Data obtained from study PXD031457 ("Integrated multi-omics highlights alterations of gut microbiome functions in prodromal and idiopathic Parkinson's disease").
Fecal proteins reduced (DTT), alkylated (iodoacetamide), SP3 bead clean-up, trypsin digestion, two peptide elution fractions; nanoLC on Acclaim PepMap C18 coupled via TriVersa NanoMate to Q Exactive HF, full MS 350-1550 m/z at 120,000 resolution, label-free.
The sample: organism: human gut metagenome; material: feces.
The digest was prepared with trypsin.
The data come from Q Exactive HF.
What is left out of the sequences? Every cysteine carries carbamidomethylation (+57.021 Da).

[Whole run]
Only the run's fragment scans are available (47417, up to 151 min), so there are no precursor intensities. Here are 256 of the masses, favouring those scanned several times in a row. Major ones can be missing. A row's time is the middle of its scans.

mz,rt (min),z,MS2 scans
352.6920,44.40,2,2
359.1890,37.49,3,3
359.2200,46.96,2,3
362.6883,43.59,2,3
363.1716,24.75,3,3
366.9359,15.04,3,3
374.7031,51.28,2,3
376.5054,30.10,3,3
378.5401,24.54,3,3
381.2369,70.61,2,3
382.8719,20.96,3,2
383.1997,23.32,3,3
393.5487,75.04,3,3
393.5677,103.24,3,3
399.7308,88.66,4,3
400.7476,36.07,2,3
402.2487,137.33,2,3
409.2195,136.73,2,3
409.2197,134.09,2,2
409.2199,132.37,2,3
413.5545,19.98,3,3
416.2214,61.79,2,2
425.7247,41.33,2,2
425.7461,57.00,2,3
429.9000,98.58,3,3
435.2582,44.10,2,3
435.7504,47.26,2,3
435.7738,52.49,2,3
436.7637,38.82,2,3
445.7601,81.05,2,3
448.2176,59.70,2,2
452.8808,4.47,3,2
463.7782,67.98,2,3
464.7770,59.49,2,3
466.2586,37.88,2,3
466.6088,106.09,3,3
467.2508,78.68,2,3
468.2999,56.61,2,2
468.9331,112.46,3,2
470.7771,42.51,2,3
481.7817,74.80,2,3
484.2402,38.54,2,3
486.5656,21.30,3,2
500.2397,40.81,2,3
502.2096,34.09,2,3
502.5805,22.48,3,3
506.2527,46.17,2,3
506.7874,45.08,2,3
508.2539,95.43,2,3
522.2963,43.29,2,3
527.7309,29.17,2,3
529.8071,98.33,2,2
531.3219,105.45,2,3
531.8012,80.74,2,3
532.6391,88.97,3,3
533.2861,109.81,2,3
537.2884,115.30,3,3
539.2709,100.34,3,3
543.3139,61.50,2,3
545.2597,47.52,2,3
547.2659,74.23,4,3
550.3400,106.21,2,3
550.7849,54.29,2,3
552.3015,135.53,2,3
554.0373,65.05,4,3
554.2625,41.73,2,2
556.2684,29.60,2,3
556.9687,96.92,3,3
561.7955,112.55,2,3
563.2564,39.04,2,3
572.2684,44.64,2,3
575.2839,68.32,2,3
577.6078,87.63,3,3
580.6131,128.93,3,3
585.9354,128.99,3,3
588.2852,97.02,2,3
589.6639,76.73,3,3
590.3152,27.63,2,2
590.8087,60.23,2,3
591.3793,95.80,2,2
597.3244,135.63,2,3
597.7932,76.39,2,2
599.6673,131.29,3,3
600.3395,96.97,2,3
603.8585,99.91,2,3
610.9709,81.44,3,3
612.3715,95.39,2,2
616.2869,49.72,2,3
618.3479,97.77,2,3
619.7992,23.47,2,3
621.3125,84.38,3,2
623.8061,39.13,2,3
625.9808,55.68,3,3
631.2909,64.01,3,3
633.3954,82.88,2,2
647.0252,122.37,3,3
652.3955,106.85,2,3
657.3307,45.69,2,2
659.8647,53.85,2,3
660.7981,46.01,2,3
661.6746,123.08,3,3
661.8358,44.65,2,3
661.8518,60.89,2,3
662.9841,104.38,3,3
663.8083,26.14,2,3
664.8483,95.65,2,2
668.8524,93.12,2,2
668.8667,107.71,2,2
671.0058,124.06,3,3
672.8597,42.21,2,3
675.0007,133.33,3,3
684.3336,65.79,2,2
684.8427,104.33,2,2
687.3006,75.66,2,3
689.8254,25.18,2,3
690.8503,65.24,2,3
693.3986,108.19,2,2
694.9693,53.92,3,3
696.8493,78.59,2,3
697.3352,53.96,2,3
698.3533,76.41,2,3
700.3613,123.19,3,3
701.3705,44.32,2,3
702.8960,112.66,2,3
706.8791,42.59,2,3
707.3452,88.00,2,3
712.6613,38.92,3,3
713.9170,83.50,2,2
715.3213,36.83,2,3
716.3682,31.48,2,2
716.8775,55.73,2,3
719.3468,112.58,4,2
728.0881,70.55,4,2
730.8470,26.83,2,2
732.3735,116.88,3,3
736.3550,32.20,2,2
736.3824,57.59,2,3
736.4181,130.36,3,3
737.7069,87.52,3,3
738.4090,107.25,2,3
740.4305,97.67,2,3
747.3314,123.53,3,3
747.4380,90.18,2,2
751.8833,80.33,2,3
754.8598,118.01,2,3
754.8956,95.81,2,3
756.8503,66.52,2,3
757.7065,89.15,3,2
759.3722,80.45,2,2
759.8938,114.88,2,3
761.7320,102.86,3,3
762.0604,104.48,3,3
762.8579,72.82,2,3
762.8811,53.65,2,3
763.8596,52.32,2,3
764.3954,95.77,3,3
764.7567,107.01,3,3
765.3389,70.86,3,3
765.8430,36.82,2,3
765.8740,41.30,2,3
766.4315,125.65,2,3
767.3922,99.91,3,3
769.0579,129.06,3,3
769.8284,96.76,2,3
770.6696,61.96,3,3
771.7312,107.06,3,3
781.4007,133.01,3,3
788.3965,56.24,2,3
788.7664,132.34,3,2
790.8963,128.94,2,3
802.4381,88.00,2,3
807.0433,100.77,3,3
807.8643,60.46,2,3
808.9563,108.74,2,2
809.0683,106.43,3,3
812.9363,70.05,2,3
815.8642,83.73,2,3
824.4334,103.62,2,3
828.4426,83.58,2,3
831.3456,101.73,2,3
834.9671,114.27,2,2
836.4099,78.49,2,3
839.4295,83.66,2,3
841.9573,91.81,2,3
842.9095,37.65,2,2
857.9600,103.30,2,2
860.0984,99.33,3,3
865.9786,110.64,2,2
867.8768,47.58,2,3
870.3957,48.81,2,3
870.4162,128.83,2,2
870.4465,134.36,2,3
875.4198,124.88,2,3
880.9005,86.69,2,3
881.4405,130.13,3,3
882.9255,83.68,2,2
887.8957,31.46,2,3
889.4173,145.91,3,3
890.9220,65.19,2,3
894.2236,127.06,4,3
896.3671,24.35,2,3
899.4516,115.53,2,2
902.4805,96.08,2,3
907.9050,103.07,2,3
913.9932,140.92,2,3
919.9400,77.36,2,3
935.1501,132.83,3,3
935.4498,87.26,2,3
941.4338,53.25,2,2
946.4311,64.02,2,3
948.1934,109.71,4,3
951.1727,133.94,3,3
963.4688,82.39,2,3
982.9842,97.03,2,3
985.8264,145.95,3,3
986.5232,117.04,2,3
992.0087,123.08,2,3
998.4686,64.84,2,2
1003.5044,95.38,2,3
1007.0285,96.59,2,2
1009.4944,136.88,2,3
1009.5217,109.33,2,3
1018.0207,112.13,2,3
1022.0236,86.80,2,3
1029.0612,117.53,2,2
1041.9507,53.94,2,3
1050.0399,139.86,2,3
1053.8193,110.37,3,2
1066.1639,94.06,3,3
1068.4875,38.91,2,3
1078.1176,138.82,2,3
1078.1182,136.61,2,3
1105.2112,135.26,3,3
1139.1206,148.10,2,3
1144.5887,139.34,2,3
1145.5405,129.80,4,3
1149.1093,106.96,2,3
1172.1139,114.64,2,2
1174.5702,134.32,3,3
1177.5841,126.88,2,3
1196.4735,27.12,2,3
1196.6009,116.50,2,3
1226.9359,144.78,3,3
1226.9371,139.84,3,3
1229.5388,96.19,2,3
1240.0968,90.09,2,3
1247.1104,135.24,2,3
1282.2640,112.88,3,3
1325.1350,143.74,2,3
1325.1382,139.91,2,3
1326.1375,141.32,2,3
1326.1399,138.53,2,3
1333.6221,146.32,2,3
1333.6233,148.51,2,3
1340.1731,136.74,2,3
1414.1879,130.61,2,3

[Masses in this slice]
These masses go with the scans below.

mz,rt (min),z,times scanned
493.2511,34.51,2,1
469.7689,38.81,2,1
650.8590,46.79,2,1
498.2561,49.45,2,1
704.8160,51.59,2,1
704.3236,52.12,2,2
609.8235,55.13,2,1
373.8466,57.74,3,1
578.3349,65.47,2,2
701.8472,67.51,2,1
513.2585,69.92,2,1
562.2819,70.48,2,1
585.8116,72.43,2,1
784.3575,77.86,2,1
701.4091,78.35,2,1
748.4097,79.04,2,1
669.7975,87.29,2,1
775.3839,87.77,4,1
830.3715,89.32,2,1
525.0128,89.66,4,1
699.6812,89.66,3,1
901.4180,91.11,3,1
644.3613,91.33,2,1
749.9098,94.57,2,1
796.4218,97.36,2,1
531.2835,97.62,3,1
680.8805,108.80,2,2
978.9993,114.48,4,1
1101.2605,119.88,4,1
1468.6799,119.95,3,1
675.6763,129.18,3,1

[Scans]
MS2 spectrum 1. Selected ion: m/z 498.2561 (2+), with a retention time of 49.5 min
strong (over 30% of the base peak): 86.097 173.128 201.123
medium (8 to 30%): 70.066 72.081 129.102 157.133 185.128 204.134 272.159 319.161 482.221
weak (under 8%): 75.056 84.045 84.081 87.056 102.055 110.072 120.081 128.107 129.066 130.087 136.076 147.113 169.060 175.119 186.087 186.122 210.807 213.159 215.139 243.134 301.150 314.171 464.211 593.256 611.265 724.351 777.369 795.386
Peak labels: a2 173.13, immonium L/I 86.10, b2 201.12, y2 204.13, y3 319.16, y4 482.22, int(LA) 185.13, int(LA-CO) 157.13, y1-H2O 129.10, b3 272.16, immonium Y 136.08, y7 795.39, y1 147.11, y5 611.27, immonium K-NH3 84.08, int(ALE) 314.17, y6 724.35, y5-H2O 593.26, y3-H2O 301.15, int(LE) 243.13, y4-H2O 464.21, y1-NH3 130.09, immonium E-H2O 84.05, int(LE-CO) 215.14, immonium E 102.06, y2-H2O 186.12, y7-H2O 777.37
Leading candidate: SLALEYN[+0.9840]GK
Confidence in the match: 99%

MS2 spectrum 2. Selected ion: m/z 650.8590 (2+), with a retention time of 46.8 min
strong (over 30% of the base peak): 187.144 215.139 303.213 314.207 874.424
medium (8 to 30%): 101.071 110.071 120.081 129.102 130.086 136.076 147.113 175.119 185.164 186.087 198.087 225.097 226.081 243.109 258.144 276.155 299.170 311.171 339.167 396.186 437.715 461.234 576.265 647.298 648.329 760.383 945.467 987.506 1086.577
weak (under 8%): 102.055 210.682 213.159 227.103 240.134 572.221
Peak labels: b2 215.14, y7 874.42, a2 187.14, b3 314.21, y2 303.21, y7^2 437.72, y1 175.12, y9 1086.58, y8 987.51, y5 648.33, int(IV-CO) 185.16, int(IV) 213.16, immonium E 102.06, int(PETED) 572.22, int(PE) 227.10
Leading candidate: TIVLPETEDKR
Confidence in the match: 99%

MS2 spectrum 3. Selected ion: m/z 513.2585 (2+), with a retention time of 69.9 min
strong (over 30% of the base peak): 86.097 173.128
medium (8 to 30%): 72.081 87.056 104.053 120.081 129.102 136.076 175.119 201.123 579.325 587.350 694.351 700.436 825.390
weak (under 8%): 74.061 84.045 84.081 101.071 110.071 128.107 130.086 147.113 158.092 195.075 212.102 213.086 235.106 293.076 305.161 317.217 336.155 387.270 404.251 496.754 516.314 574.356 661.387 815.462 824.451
Peak labels: a2 173.13, immonium L/I 86.10, b2 201.12, y5 579.33, y1 175.12, y7 825.39, immonium F 120.08, immonium M 104.05, immonium V 72.08, y6 694.35, y2-NH3 305.16, immonium T 74.06, y1-NH3 158.09
Leading candidate: SIMDGTVFR
Confidence in the match: 85%

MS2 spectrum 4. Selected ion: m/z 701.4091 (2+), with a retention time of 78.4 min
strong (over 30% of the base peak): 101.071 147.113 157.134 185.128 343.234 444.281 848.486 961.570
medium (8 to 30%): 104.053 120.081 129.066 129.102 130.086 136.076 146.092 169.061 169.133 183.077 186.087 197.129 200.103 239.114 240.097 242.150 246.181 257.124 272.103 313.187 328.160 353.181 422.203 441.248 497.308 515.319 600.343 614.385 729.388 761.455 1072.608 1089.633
Peak labels: y3 343.23, immonium Q 101.07, y8 848.49, y1 147.11, y9 961.57, a2 157.13, y4 444.28, b2 185.13, int(AQ) 200.10, y5 515.32, int(QQ) 257.12, b3 313.19, y6 614.39, y7 761.46, y11-H2O^2 600.34, y1-H2O 129.10, int(PV) 197.13, y10 1089.63, immonium F 120.08, int(AQQ) 328.16, int(PV-CO) 169.13, b4 441.25, y1-NH3 130.09, y5-H2O 497.31, y10-NH3 1072.61, int(QL) 242.15, y2 246.18
Leading candidate: LAQQLSFVATPVK
Confidence in the match: 99%

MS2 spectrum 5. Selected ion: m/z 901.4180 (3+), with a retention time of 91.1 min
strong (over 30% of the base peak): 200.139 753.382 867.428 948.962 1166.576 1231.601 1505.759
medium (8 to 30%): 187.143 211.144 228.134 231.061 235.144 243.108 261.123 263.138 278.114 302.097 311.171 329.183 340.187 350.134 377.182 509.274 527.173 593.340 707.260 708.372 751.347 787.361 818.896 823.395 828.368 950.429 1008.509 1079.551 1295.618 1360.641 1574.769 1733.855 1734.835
Peak labels: y14^2 753.38, y14 1505.76, y16^2 867.43, y17^2 948.96, y11 1166.58, y9 1008.51, b2 231.06, y5 593.34, y16 1733.86, y12 1295.62, b3 302.10, y6 708.37, int(PLE) 340.19, int(NYV) 377.18, b6 707.26, y7 823.40, int(YV) 263.14, int(YP) 261.12, int(NY) 278.11, y10 1079.55, int(YV-CO) 235.14, y15^2 818.90, int(PL) 211.14, int(QN) 243.11, b5-NH3 527.17
Leading candidate: DDAQNYVYPMPLESAGKDDVYVGR
Confidence in the match: 99%

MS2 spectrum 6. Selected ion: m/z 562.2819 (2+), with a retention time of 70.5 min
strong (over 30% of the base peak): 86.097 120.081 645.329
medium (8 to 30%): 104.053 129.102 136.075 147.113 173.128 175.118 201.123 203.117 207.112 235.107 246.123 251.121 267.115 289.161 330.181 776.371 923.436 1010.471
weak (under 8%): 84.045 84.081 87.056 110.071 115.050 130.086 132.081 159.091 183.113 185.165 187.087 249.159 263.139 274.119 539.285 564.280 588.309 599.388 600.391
Peak labels: immonium L/I 86.10, immonium F 120.08, y6 645.33, y7 776.37, b2 201.12, int(SF) 235.11, y1 175.12, a2 173.13, y9 1010.47, b3-H2O 330.18, y8 923.44, int(SF-CO) 207.11, immonium M 104.05, y2 289.16, y5 588.31, immonium N 87.06, b2-H2O 183.11, int(GG) 115.05, immonium E-H2O 84.05
Leading candidate: ISFMGGIENR
Confidence in the match: 99%

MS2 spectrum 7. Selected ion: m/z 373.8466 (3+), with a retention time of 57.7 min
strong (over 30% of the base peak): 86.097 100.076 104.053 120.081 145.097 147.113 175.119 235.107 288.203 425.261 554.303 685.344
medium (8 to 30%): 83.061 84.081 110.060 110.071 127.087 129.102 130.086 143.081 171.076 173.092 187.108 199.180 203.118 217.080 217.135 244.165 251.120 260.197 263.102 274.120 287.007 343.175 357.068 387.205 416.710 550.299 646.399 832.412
Peak labels: immonium F 120.08, immonium L/I 86.10, int(DF-CO) 235.11, y5 685.34, y4 554.30, y1 175.12, y3 425.26, a2 145.10, y2 288.20, immonium M 104.05, immonium H 110.07, b2 173.09, int(DF) 263.10, y6 832.41, y6^2 416.71, int(TD) 217.08, y5^2 343.18
Leading candidate: ATDFMEHLR
Confidence in the match: 99%

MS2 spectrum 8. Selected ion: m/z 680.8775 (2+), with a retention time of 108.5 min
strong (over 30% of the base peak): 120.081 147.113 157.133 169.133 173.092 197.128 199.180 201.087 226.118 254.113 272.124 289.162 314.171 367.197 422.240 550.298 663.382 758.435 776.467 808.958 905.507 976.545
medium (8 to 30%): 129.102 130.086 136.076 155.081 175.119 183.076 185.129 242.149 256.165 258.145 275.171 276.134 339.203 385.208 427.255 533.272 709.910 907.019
Peak labels: b2 201.09, b3 272.12, y3 422.24, y8 976.55, a2 173.09, int(LAE) 314.17, y5 663.38, immonium F 120.08, y7 905.51, int(AL-CO) 157.13, b4-H2O 367.20, y4 550.30, y6 776.47, b3-H2O 254.11, y1 147.11, int(AL) 185.13, y4-NH3 533.27, y1-H2O 129.10, b2-H2O 183.08, int(LQ) 242.15, y2-NH3 258.15, int(QF) 276.13, y2 275.17, b4 385.21, y1-NH3 130.09, int(AAL) 256.17, int(LAEL) 427.26
Leading candidate: EAALAELLQFQK
Confidence in the match: 99%

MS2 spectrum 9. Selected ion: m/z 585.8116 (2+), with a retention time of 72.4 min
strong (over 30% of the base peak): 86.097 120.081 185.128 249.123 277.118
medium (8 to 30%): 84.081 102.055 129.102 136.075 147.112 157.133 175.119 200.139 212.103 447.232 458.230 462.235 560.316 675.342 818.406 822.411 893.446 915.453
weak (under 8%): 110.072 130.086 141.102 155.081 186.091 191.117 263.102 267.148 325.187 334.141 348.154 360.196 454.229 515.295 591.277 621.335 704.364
Peak labels: immonium L/I 86.10, b2 185.13, a2 157.13, y1-H2O 129.10, y7^2 458.23, y1 147.11, y7 915.45, immonium K-NH3 84.08, y6 818.41, y3 462.24, immonium E 102.06, int(PNLE) 454.23, y1-NH3 130.09, y5 704.36, y4 591.28, int(PNL) 325.19
Leading candidate: LAAPNLEWEK
Confidence in the match: 99%

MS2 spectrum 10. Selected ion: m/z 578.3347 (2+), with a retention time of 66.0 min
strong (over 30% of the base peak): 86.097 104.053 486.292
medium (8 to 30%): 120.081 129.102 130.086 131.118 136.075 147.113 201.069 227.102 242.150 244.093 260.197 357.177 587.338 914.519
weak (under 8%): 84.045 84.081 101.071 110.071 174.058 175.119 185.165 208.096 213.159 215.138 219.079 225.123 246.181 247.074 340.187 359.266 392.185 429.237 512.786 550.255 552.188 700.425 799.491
Peak labels: immonium L/I 86.10, y4 486.29, y1 147.11, y2 260.20, y1-H2O 129.10, b2 242.15, y5 587.34, b3 357.18, int(PE) 227.10, y8 914.52, int(QD) 244.09, y1-NH3 130.09, immonium K-NH3 84.08, int(PEL) 340.19, b2-NH3 225.12, y6 700.43, int(VI-CO) 185.17, int(VI) 213.16, immonium E-H2O 84.05, immonium Q 101.07, y7 799.49, y9-H2O^2 512.79, int(IT) 215.14, int(DVIT) 429.24
Leading candidate: IQDVITPELK
Confidence in the match: 99%

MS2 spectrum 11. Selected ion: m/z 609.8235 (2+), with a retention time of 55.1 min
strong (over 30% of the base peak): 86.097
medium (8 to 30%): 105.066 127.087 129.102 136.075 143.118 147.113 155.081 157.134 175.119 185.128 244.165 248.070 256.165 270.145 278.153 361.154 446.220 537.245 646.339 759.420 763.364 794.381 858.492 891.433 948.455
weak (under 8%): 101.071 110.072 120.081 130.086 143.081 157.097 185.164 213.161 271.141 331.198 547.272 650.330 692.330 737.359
Peak labels: immonium L/I 86.10, b2 248.07, y1-H2O 129.10, y1 147.11, y2 244.17, y8 858.49, b3 361.15, y6 646.34, y1-NH3 130.09, y3 331.20, y5 547.27
Leading candidate: SCIVIVSESPK
Confidence in the match: 99%
Probably co-isolated: VGIGPGSICTTR (2+, m/z 609.32): b2 157.10, y1 175.12, y4 537.25, y5 650.33, y6 737.36, y7 794.38, y8 891.43, y9 948.46

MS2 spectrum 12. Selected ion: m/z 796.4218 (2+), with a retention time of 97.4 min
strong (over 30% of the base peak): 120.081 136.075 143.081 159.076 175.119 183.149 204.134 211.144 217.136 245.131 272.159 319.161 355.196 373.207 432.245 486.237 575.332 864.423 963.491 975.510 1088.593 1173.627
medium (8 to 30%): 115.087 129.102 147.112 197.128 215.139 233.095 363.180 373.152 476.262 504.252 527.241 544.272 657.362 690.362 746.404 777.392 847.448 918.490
Peak labels: y10 975.51, b4-H2O 355.20, y3 319.16, y2 204.13, y4 432.25, b5-H2O 486.24, b3 272.16, y11 1088.59, b2 159.08, b4 373.21, y1-H2O 129.10, y8 847.45, y7 746.40, y1 147.11, y9 918.49, b5 504.25
Leading candidate: SALTMIGATSNIIDGK
Confidence in the match: 99%
Probably co-isolated: AAASESFGYNTDPIVSSDVIGMR (3+, m/z 796.38): b2 143.08, y1 175.12, y3 363.18, y4 476.26, y5 575.33, y6 690.36, y7 777.39, y8 864.42, y9 963.49, y11 1173.63

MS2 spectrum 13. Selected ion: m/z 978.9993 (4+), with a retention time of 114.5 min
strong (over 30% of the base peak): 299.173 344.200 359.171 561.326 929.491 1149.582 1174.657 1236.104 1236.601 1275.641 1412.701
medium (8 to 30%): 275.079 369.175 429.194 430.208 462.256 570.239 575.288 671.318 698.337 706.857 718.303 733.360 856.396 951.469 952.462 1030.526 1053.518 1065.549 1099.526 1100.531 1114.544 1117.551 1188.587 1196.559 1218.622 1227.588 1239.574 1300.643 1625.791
Peak labels: y23^2 M+1 1236.60, y13 1275.64, y9 929.49, y23^2 1236.10, y14 1412.70, b3 344.20, int(LNA) 299.17, y5 561.33, y14^2 706.86, int(MLNA) 430.21, b10-NH3 1053.52, y20^2 1065.55, y12 1218.62, y4 462.26, y23-NH3^2 1227.59, y11 1117.55, y10 1030.53, y18^2 951.47, y7 733.36, int(PVGD) 369.18, int(PEDID) 570.24, y21-NH3^2 1114.54, y11-NH3 1100.53, y14-NH3^2 698.34, y16 1625.79
Leading candidate: LVMLNALEDAELKPEDIDYINVHGTSTPVGDVSEVK at M+2
Confidence in the match: 90%

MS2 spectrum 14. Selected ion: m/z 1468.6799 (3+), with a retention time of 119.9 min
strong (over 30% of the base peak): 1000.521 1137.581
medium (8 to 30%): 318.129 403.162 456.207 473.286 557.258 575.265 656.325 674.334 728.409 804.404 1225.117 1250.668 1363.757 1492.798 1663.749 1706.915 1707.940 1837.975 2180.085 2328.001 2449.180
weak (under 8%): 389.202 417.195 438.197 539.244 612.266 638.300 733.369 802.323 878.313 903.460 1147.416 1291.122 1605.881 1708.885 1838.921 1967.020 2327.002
Peak labels: y9 1000.52, y10 1137.58, y30^2 1663.75, y22 2449.18, y11 1250.67, y22^2 1225.12, b3 318.13, y13 1492.80, y7 804.40, y12 1363.76, b7 674.33, y4 473.29, int(CEL) 403.16, b6-H2O 557.26, b7-H2O 656.33, int(PAGTE) 456.21, b6 575.27, y19 2180.09, y15 1706.92, y16 1837.98, y17 1967.02, y6 733.37, y14 1605.88, b4 417.20, int(PGDNVE) 612.27, y8 903.46, a4 389.20
Leading candidate: TTDVTGVCELPAGTEMCMPGDNVEMTIELIHPVAMEQGLR at M+2
Confidence in the match: 99%

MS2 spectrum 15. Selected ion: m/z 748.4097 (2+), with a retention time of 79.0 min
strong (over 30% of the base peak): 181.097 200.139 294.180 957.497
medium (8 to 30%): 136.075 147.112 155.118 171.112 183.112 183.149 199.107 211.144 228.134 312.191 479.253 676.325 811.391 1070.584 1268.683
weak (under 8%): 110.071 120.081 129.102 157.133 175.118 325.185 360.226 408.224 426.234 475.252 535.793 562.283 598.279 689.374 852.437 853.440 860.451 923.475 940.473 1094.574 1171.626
Peak labels: y9 957.50, a2 200.14, int(PT-H2O) 181.10, int(LPT-H2O) 294.18, int(PT) 199.11, b2 228.13, y12 1268.68, y9^2 479.25, int(PT-CO) 171.11, y6 676.33, int(LP-CO) 183.15, int(LPT) 312.19, y10 1070.58, y1 147.11, int(LP) 211.14, y1-H2O 129.10, y9-NH3 940.47, b4-H2O 408.22, y5 562.28, b3 325.19, y8 860.45, int(PIANSD) 598.28, y11 1171.63, y10^2 535.79, b4 426.23, y3 360.23, y4 475.25
Leading candidate: NLPTLPIANSDNVK
Confidence in the match: 99%

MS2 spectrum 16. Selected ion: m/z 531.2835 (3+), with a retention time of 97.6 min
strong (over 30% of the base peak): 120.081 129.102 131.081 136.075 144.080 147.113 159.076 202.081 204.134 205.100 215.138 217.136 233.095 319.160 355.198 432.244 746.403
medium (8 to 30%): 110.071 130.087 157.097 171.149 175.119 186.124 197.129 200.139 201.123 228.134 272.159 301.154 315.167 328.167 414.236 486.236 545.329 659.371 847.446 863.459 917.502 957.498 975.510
Same neutral mass as scan 12, in a different charge state and at about the same time. The peaks in common include that scan's b3, y1, y2, y3, y4, y7, y8 and y10.
Peak labels: a2 131.08, y2 204.13, y3 319.16, b2 159.08, y4 432.24, y1-H2O 129.10, y7 746.40, int(TM) 233.10, int(TM-CO) 205.10, b4-H2O 355.20, y1 147.11, int(LT) 215.14, int(SN) 202.08, y6 659.37, y5 545.33, int(LT-H2O) 197.13, y10-H2O 957.50, y10 975.51, int(NI-CO) 200.14, b3 272.16, b5-H2O 486.24, y8 847.45, int(SNI) 315.17, y1-NH3 130.09, y2-H2O 186.12, int(NI) 228.13, y4-H2O 414.24
Leading candidate: SALTMIGATSNIIDGK
Confidence in the match: 99%

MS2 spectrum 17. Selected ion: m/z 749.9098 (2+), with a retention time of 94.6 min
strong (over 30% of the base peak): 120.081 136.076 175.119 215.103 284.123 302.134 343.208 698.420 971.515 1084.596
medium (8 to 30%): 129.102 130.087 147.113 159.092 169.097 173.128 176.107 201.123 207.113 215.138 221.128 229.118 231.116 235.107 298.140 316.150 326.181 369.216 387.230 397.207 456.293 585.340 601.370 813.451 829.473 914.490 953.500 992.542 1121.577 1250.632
Peak labels: y9 971.52, y10 1084.60, b3-H2O 284.12, b3 302.13, y1 175.12, y3 343.21, y6 698.42, b2 215.10, int(SI) 201.12, y4 456.29, int(SI-CO) 173.13, b9 914.49, int(DSI-H2O) 298.14, b4-H2O 397.21, y7 813.45, y3-NH3 326.18, int(PA) 169.10, int(DSI) 316.15, y5 585.34, y9-H2O 953.50, int(DI) 229.12
Leading candidate: VDSILGTDIEIPAR
Confidence in the match: 99%

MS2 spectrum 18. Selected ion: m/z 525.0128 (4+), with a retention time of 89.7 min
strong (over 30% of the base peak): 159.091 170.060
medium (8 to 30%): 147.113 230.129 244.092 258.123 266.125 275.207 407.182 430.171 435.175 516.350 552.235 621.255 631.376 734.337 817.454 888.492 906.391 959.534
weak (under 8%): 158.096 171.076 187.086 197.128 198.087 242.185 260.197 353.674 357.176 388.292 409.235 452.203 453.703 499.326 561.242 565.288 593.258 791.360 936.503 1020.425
Peak labels: immonium W 159.09, y7 888.49, y5 631.38, y6 817.45, y2 275.21, y1 147.11, int(DQ) 244.09, b2 258.12, int(WDQ) 430.17, y8 959.53, y4 516.35, a2 230.13, int(AGH) 266.13, b4 452.20, y4-NH3 499.33, y3 388.29, int(DQL) 357.18, int(LK) 242.19, b9-NH3 1020.43, b10-NH3^2 561.24, y6^2 409.24
Leading candidate: WAGHWLGDNTAAWDQLKK
Confidence in the match: 99%

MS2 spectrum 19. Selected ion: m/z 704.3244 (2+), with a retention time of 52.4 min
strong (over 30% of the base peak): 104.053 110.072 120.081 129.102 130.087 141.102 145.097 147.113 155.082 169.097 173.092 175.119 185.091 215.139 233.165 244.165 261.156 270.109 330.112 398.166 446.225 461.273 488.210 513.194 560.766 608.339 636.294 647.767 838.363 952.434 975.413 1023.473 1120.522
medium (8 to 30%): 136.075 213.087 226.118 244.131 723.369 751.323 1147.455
Peak labels: y1-H2O 129.10, b2-H2O 155.08, y10^2 560.77, y2 261.16, y8 952.43, y1 147.11, y10 1120.52, y9 1023.47, immonium F 120.08, b3-H2O 270.11, a2 145.10, int(PA-CO) 141.10, y4 461.27, int(PA) 169.10, int(DP-CO) 185.09, y5 608.34, int(PANDD) 513.19, int(DPAN) 398.17, b2 173.09, y1-NH3 130.09, y6 723.37, int(DP) 213.09, y2-NH3 244.13
Leading candidate: ATDPANDDFSLNK
Confidence in the match: 99%

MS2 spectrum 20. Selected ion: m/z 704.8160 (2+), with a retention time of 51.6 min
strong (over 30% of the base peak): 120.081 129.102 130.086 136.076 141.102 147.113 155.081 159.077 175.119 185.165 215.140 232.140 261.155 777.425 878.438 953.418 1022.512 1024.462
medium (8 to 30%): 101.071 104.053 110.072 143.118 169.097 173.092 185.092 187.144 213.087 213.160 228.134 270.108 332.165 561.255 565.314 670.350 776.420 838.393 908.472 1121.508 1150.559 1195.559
Against scan 19, this peptide measures about 0.98 Da heavier. Recurring here: that scan's b2, y1 and y2. Shifted by that mass, divided by the ion's charge: that scan's y8 to 953.42, y9 to 1024.46, y10 to 1121.51, y10^2 to 561.26.
Peak labels: y1-H2O 129.10, y1 147.11, b2-H2O 155.08, y8 953.42, immonium F 120.08, y9 1024.46, y2 261.16, y1-NH3 130.09, b3-H2O 270.11, y10^2 561.26, y10 1121.51, b2 173.09, y7 838.39
Leading candidate: ATDPAN[+0.9840]DDFSLNK
Confidence in the match: 98%

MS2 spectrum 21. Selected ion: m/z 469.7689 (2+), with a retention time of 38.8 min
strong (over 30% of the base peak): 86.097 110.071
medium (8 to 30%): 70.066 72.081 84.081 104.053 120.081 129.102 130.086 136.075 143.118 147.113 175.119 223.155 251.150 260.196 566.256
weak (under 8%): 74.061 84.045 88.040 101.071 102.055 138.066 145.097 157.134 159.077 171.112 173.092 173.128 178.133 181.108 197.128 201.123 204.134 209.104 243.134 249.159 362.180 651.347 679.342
Peak labels: immonium L/I 86.10, immonium H 110.07, y1 147.11, y1-H2O 129.10, immonium K-NH3 84.08, y1-NH3 130.09, a2 223.16, b2 251.15, b5 566.26, y2 260.20, int(GI-CO) 143.12, immonium E-H2O 84.05, b6 679.34, a6 651.35, immonium E 102.06, int(GI) 171.11, b3-H2O 362.18, int(LE) 243.13
Leading candidate: HLEEGILK
Confidence in the match: 95%

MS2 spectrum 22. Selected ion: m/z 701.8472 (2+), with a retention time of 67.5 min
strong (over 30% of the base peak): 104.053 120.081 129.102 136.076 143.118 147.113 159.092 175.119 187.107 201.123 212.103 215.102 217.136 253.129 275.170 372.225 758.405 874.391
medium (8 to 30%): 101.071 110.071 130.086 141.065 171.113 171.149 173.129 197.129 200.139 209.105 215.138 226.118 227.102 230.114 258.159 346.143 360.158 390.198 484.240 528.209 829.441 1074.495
Peak labels: b2 215.10, a2 187.11, immonium M 104.05, y1-H2O 129.10, y1 147.11, y7 758.41, y2 275.17, y3 390.20, y1-NH3 130.09, int(PSAID) 484.24, int(MLD) 360.16, b3 346.14, immonium Q 101.07, y8 829.44
Leading candidate: DVMLDAPSAIDQK
Confidence in the match: 99%

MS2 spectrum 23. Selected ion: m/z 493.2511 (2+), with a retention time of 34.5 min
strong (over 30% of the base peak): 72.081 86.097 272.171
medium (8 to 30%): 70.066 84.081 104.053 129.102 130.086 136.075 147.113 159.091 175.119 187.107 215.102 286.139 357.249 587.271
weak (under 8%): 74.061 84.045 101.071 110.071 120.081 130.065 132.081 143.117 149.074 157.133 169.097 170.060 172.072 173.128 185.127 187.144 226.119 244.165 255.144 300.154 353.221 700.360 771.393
Peak labels: y2 272.17, immonium V 72.08, immonium L/I 86.10, b2 215.10, b3 286.14, y1 175.12, a2 187.11, immonium P 70.07, int(AL-CO) 157.13, y2-NH3 255.14, y7 771.39, immonium E-H2O 84.05, int(AL) 185.13, y6 700.36, int(DAL) 300.15
Leading candidate: VDALAEDPR
Confidence in the match: 99%

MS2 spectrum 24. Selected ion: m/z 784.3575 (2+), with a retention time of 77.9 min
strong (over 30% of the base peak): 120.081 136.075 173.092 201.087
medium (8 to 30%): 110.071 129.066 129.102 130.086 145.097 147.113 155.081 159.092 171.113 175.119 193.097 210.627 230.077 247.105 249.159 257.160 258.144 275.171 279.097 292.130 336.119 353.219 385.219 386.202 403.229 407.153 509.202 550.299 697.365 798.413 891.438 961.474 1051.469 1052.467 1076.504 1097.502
Peak labels: immonium Y 136.08, b2 201.09, a2 173.09, immonium F 120.08, y4 550.30, y3-NH3 386.20, y1-H2O 129.10, y2-NH3 258.14, y1 147.11, y5 697.37, y6 798.41, y8 1076.50, y2 275.17, y7 961.47, int(YD) 279.10, y3-H2O 385.22, int(AGY) 292.13, y2-H2O 257.16, y1-NH3 130.09, int(AGYD) 407.15, y3 403.23, int(AG) 129.07, int(GYD) 336.12
Leading candidate: AEAGYDYTFFQQK
Confidence in the match: 99%

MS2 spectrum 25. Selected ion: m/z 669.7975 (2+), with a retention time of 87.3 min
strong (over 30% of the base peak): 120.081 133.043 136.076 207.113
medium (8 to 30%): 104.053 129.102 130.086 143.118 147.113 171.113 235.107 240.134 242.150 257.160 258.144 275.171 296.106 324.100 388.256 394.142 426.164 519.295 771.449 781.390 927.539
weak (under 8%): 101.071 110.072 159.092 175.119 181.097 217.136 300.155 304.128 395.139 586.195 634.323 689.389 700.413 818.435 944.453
Peak labels: immonium Y 136.08, a2 207.11, immonium C(cam) 133.04, immonium F 120.08, int(YC-CO) 296.11, y2-NH3 258.14, b2 235.11, y1 147.11, y1-H2O 129.10, y4 519.30, int(YFD) 426.16, int(YC) 324.10, y6 781.39, y2 275.17, y2-H2O 257.16, immonium M 104.05, y3 388.26, y1-NH3 130.09, int(FDM) 394.14, int(LQ) 242.15, b3 395.14, int(CYFD) 586.20, y5 634.32, y7 944.45, immonium Q 101.07
Leading candidate: AYCYFDMLQK
Confidence in the match: 99%

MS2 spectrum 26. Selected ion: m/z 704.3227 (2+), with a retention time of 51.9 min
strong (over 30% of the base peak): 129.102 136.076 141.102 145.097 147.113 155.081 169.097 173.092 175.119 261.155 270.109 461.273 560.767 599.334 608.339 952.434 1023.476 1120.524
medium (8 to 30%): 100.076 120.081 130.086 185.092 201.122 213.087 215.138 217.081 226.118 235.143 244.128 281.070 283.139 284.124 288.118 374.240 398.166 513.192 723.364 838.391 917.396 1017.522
The same precursor as scan 19. The peaks in common include that scan's y2, y4, y5, y6, y8, y9, y10 and y10^2.
Peak labels: y1-H2O 129.10, b2-H2O 155.08, b3-H2O 270.11, y10^2 560.77, y2 261.16, y8 952.43, y9 1023.48, int(PA-CO) 141.10, y10 1120.52, y1 147.11, int(PA) 169.10, y4 461.27, a2 145.10, y5 608.34, b2 173.09, immonium F 120.08, y6 723.36, int(DPAN) 398.17, int(DP-CO) 185.09, y7 838.39, y1-NH3 130.09, int(DP) 213.09, int(PANDD) 513.19, b3 288.12, y3 374.24, y2-NH3 244.13, int(DPA) 284.12, int(PAN) 283.14, int(TD) 217.08, int(SL) 201.12
Leading candidate: ATDPANDDFSLNK
Confidence in the match: 99%

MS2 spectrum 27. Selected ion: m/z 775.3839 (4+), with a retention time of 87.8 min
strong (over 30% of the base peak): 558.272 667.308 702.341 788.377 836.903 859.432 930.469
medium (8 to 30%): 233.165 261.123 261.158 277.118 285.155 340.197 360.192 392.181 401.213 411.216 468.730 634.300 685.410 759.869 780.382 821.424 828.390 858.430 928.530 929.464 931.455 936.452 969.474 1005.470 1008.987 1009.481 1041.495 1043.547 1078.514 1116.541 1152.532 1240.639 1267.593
Peak labels: y15^2 836.90, y11^2 667.31, y15^3 558.27, y14^2 788.38, int(KPN) 340.20, a2 233.17, y15-NH3^2 828.39, y18^2 M+1 1009.48, y6^2 411.22, y7^2 468.73, y6 821.42, b8 969.47, b11 1240.64, y3 401.21, y7 936.45, b2 261.16, y18^2 1008.99, y13^2 759.87
Leading candidate: IFNDLQHTITGWPGGKPNADDTYRPER
Confidence in the match: 90%

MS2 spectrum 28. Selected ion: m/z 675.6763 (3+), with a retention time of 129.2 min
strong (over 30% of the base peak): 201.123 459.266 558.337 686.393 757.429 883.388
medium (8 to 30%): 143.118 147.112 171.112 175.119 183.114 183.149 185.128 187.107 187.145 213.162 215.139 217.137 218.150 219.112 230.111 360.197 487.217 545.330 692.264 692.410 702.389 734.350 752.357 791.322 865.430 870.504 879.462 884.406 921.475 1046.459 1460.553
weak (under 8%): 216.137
Peak labels: y7 757.43, y6 686.39, int(SL) 201.12, y4 459.27, y5 558.34, y1 175.12, y8 870.50, y3 360.20, b7 791.32, int(SL-H2O) 183.11, int(VA) 171.11, int(IA) 185.13, int(VA-CO) 143.12
Leading candidate: NM[+15.9949]SLDDVVTYIAQVVANR at M+1
Confidence in the match: 99%

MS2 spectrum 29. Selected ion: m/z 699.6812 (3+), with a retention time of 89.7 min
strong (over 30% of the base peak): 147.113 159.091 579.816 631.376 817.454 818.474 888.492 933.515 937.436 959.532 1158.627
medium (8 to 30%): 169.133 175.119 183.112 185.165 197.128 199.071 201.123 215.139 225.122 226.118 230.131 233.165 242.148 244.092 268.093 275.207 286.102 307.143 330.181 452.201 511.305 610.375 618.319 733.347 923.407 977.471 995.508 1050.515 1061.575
The same neutral mass as scan 18, in a different charge state and at about the same time. The peaks in common include scan 18's b4, y1, y2, y5, y6, y7 and y8.
Peak labels: immonium W 159.09, y7 888.49, y6 817.45, y8 959.53, y1 147.11, y5 631.38, y2 275.21, b4 452.20, b8 923.41, a2 230.13
Leading candidate: WAGHWLGDNTAAWDQLKK
Confidence in the match: 90%

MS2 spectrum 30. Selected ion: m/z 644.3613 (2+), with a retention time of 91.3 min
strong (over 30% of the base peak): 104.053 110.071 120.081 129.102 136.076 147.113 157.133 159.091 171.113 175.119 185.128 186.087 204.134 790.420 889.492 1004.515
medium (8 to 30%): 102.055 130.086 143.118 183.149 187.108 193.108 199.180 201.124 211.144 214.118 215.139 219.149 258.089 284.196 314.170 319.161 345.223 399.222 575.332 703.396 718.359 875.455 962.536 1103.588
Peak labels: b2 185.13, y7 790.42, y9 1004.52, a2 157.13, y1 175.12, immonium M 104.05, y8 889.49, int(VDV) 314.17, y5 575.33, y3 345.22, y10 1103.59, b3 284.20, b4 399.22, y6 703.40
Leading candidate: LAVDVSQMVGIR
Confidence in the match: 99%

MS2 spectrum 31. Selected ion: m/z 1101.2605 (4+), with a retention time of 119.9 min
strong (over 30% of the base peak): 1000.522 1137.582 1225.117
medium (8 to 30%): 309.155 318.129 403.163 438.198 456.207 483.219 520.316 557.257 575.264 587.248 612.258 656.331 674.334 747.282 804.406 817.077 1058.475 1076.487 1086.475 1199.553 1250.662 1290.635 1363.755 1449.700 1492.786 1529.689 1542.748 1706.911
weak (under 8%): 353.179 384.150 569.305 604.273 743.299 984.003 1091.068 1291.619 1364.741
Peak labels: y9 1000.52, y10 1137.58, y22^2 1225.12, y11 1250.66, y13 1492.79, int(PAGTE) 456.21, b7 674.33, y12 1363.76, b3 318.13, y17^3 656.33, b10 1076.49, int(PGDNV) 483.22, b10-H2O 1058.48, b6 575.26, int(PGDNVE) 612.26, y15 1706.91, b6-H2O 557.26, y22^3 817.08, int(CEL) 403.16, y7 804.41, y23^2 1290.64, int(PAGTEM) 587.25, y17^2 984.00, int(PGDN) 384.15
Leading candidate: TTDVTGVCELPAGTEMCMPGDNVEMTIELIHPVAMEQGLR
Confidence in the match: 90%

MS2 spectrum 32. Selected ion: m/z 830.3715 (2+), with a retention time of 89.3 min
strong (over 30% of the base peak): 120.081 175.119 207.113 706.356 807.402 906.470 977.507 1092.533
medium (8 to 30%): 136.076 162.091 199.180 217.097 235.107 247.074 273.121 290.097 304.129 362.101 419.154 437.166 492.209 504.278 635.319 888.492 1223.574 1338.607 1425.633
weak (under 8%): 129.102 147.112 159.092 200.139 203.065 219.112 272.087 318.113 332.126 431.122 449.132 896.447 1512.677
Peak labels: y7 807.40, immonium F 120.08, y1 175.12, y10 1092.53, y9 977.51, y8 906.47, a2 207.11, y6 706.36, b2 235.11, y11 1223.57, y5 635.32, b2-H2O 217.10, y13 1425.63, b4 437.17, int(SSD) 290.10, y4 504.28, y12 1338.61, b3-H2O 304.13, y2-NH3 273.12, int(DM) 247.07, b4-H2O 419.15, int(DMD) 362.10, int(SDMD) 449.13, int(SSD-H2O) 272.09, int(MDA) 318.11, y14 1512.68, int(SD) 203.07
Leading candidate: FSSDMDAVTAMTLDR
Confidence in the match: 99%

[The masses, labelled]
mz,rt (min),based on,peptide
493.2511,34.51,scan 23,VDALAEDPR
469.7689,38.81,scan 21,HLEEGILK
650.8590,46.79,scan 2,TIVLPETEDKR
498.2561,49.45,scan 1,SLALEYN[+0.9840]GK
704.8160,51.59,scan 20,ATDPAN[+0.9840]DDFSLNK
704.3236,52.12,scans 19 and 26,ATDPANDDFSLNK
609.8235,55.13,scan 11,SCIVIVSESPK
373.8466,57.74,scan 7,ATDFMEHLR
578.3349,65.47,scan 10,IQDVITPELK
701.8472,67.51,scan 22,DVMLDAPSAIDQK
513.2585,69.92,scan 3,SIMDGTVFR
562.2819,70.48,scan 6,ISFMGGIENR
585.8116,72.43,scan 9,LAAPNLEWEK
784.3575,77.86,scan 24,AEAGYDYTFFQQK
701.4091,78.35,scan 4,LAQQLSFVATPVK
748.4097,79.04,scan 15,NLPTLPIANSDNVK
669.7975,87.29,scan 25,AYCYFDMLQK
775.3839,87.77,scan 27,IFNDLQHTITGWPGGKPNADDTYRPER
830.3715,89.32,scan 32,FSSDMDAVTAMTLDR
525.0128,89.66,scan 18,WAGHWLGDNTAAWDQLKK
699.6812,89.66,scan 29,WAGHWLGDNTAAWDQLKK
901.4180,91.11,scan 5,DDAQNYVYPMPLESAGKDDVYVGR
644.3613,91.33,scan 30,LAVDVSQMVGIR
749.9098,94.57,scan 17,VDSILGTDIEIPAR
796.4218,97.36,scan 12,SALTMIGATSNIIDGK
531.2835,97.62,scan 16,SALTMIGATSNIIDGK
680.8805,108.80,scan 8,EAALAELLQFQK
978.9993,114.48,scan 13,LVMLNALEDAELKPEDIDYINVHGTSTPVGDVSEVK at M+2
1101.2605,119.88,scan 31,TTDVTGVCELPAGTEMCMPGDNVEMTIELIHPVAMEQGLR
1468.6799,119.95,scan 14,TTDVTGVCELPAGTEMCMPGDNVEMTIELIHPVAMEQGLR at M+2
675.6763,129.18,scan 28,NM[+15.9949]SLDDVVTYIAQVVANR at M+1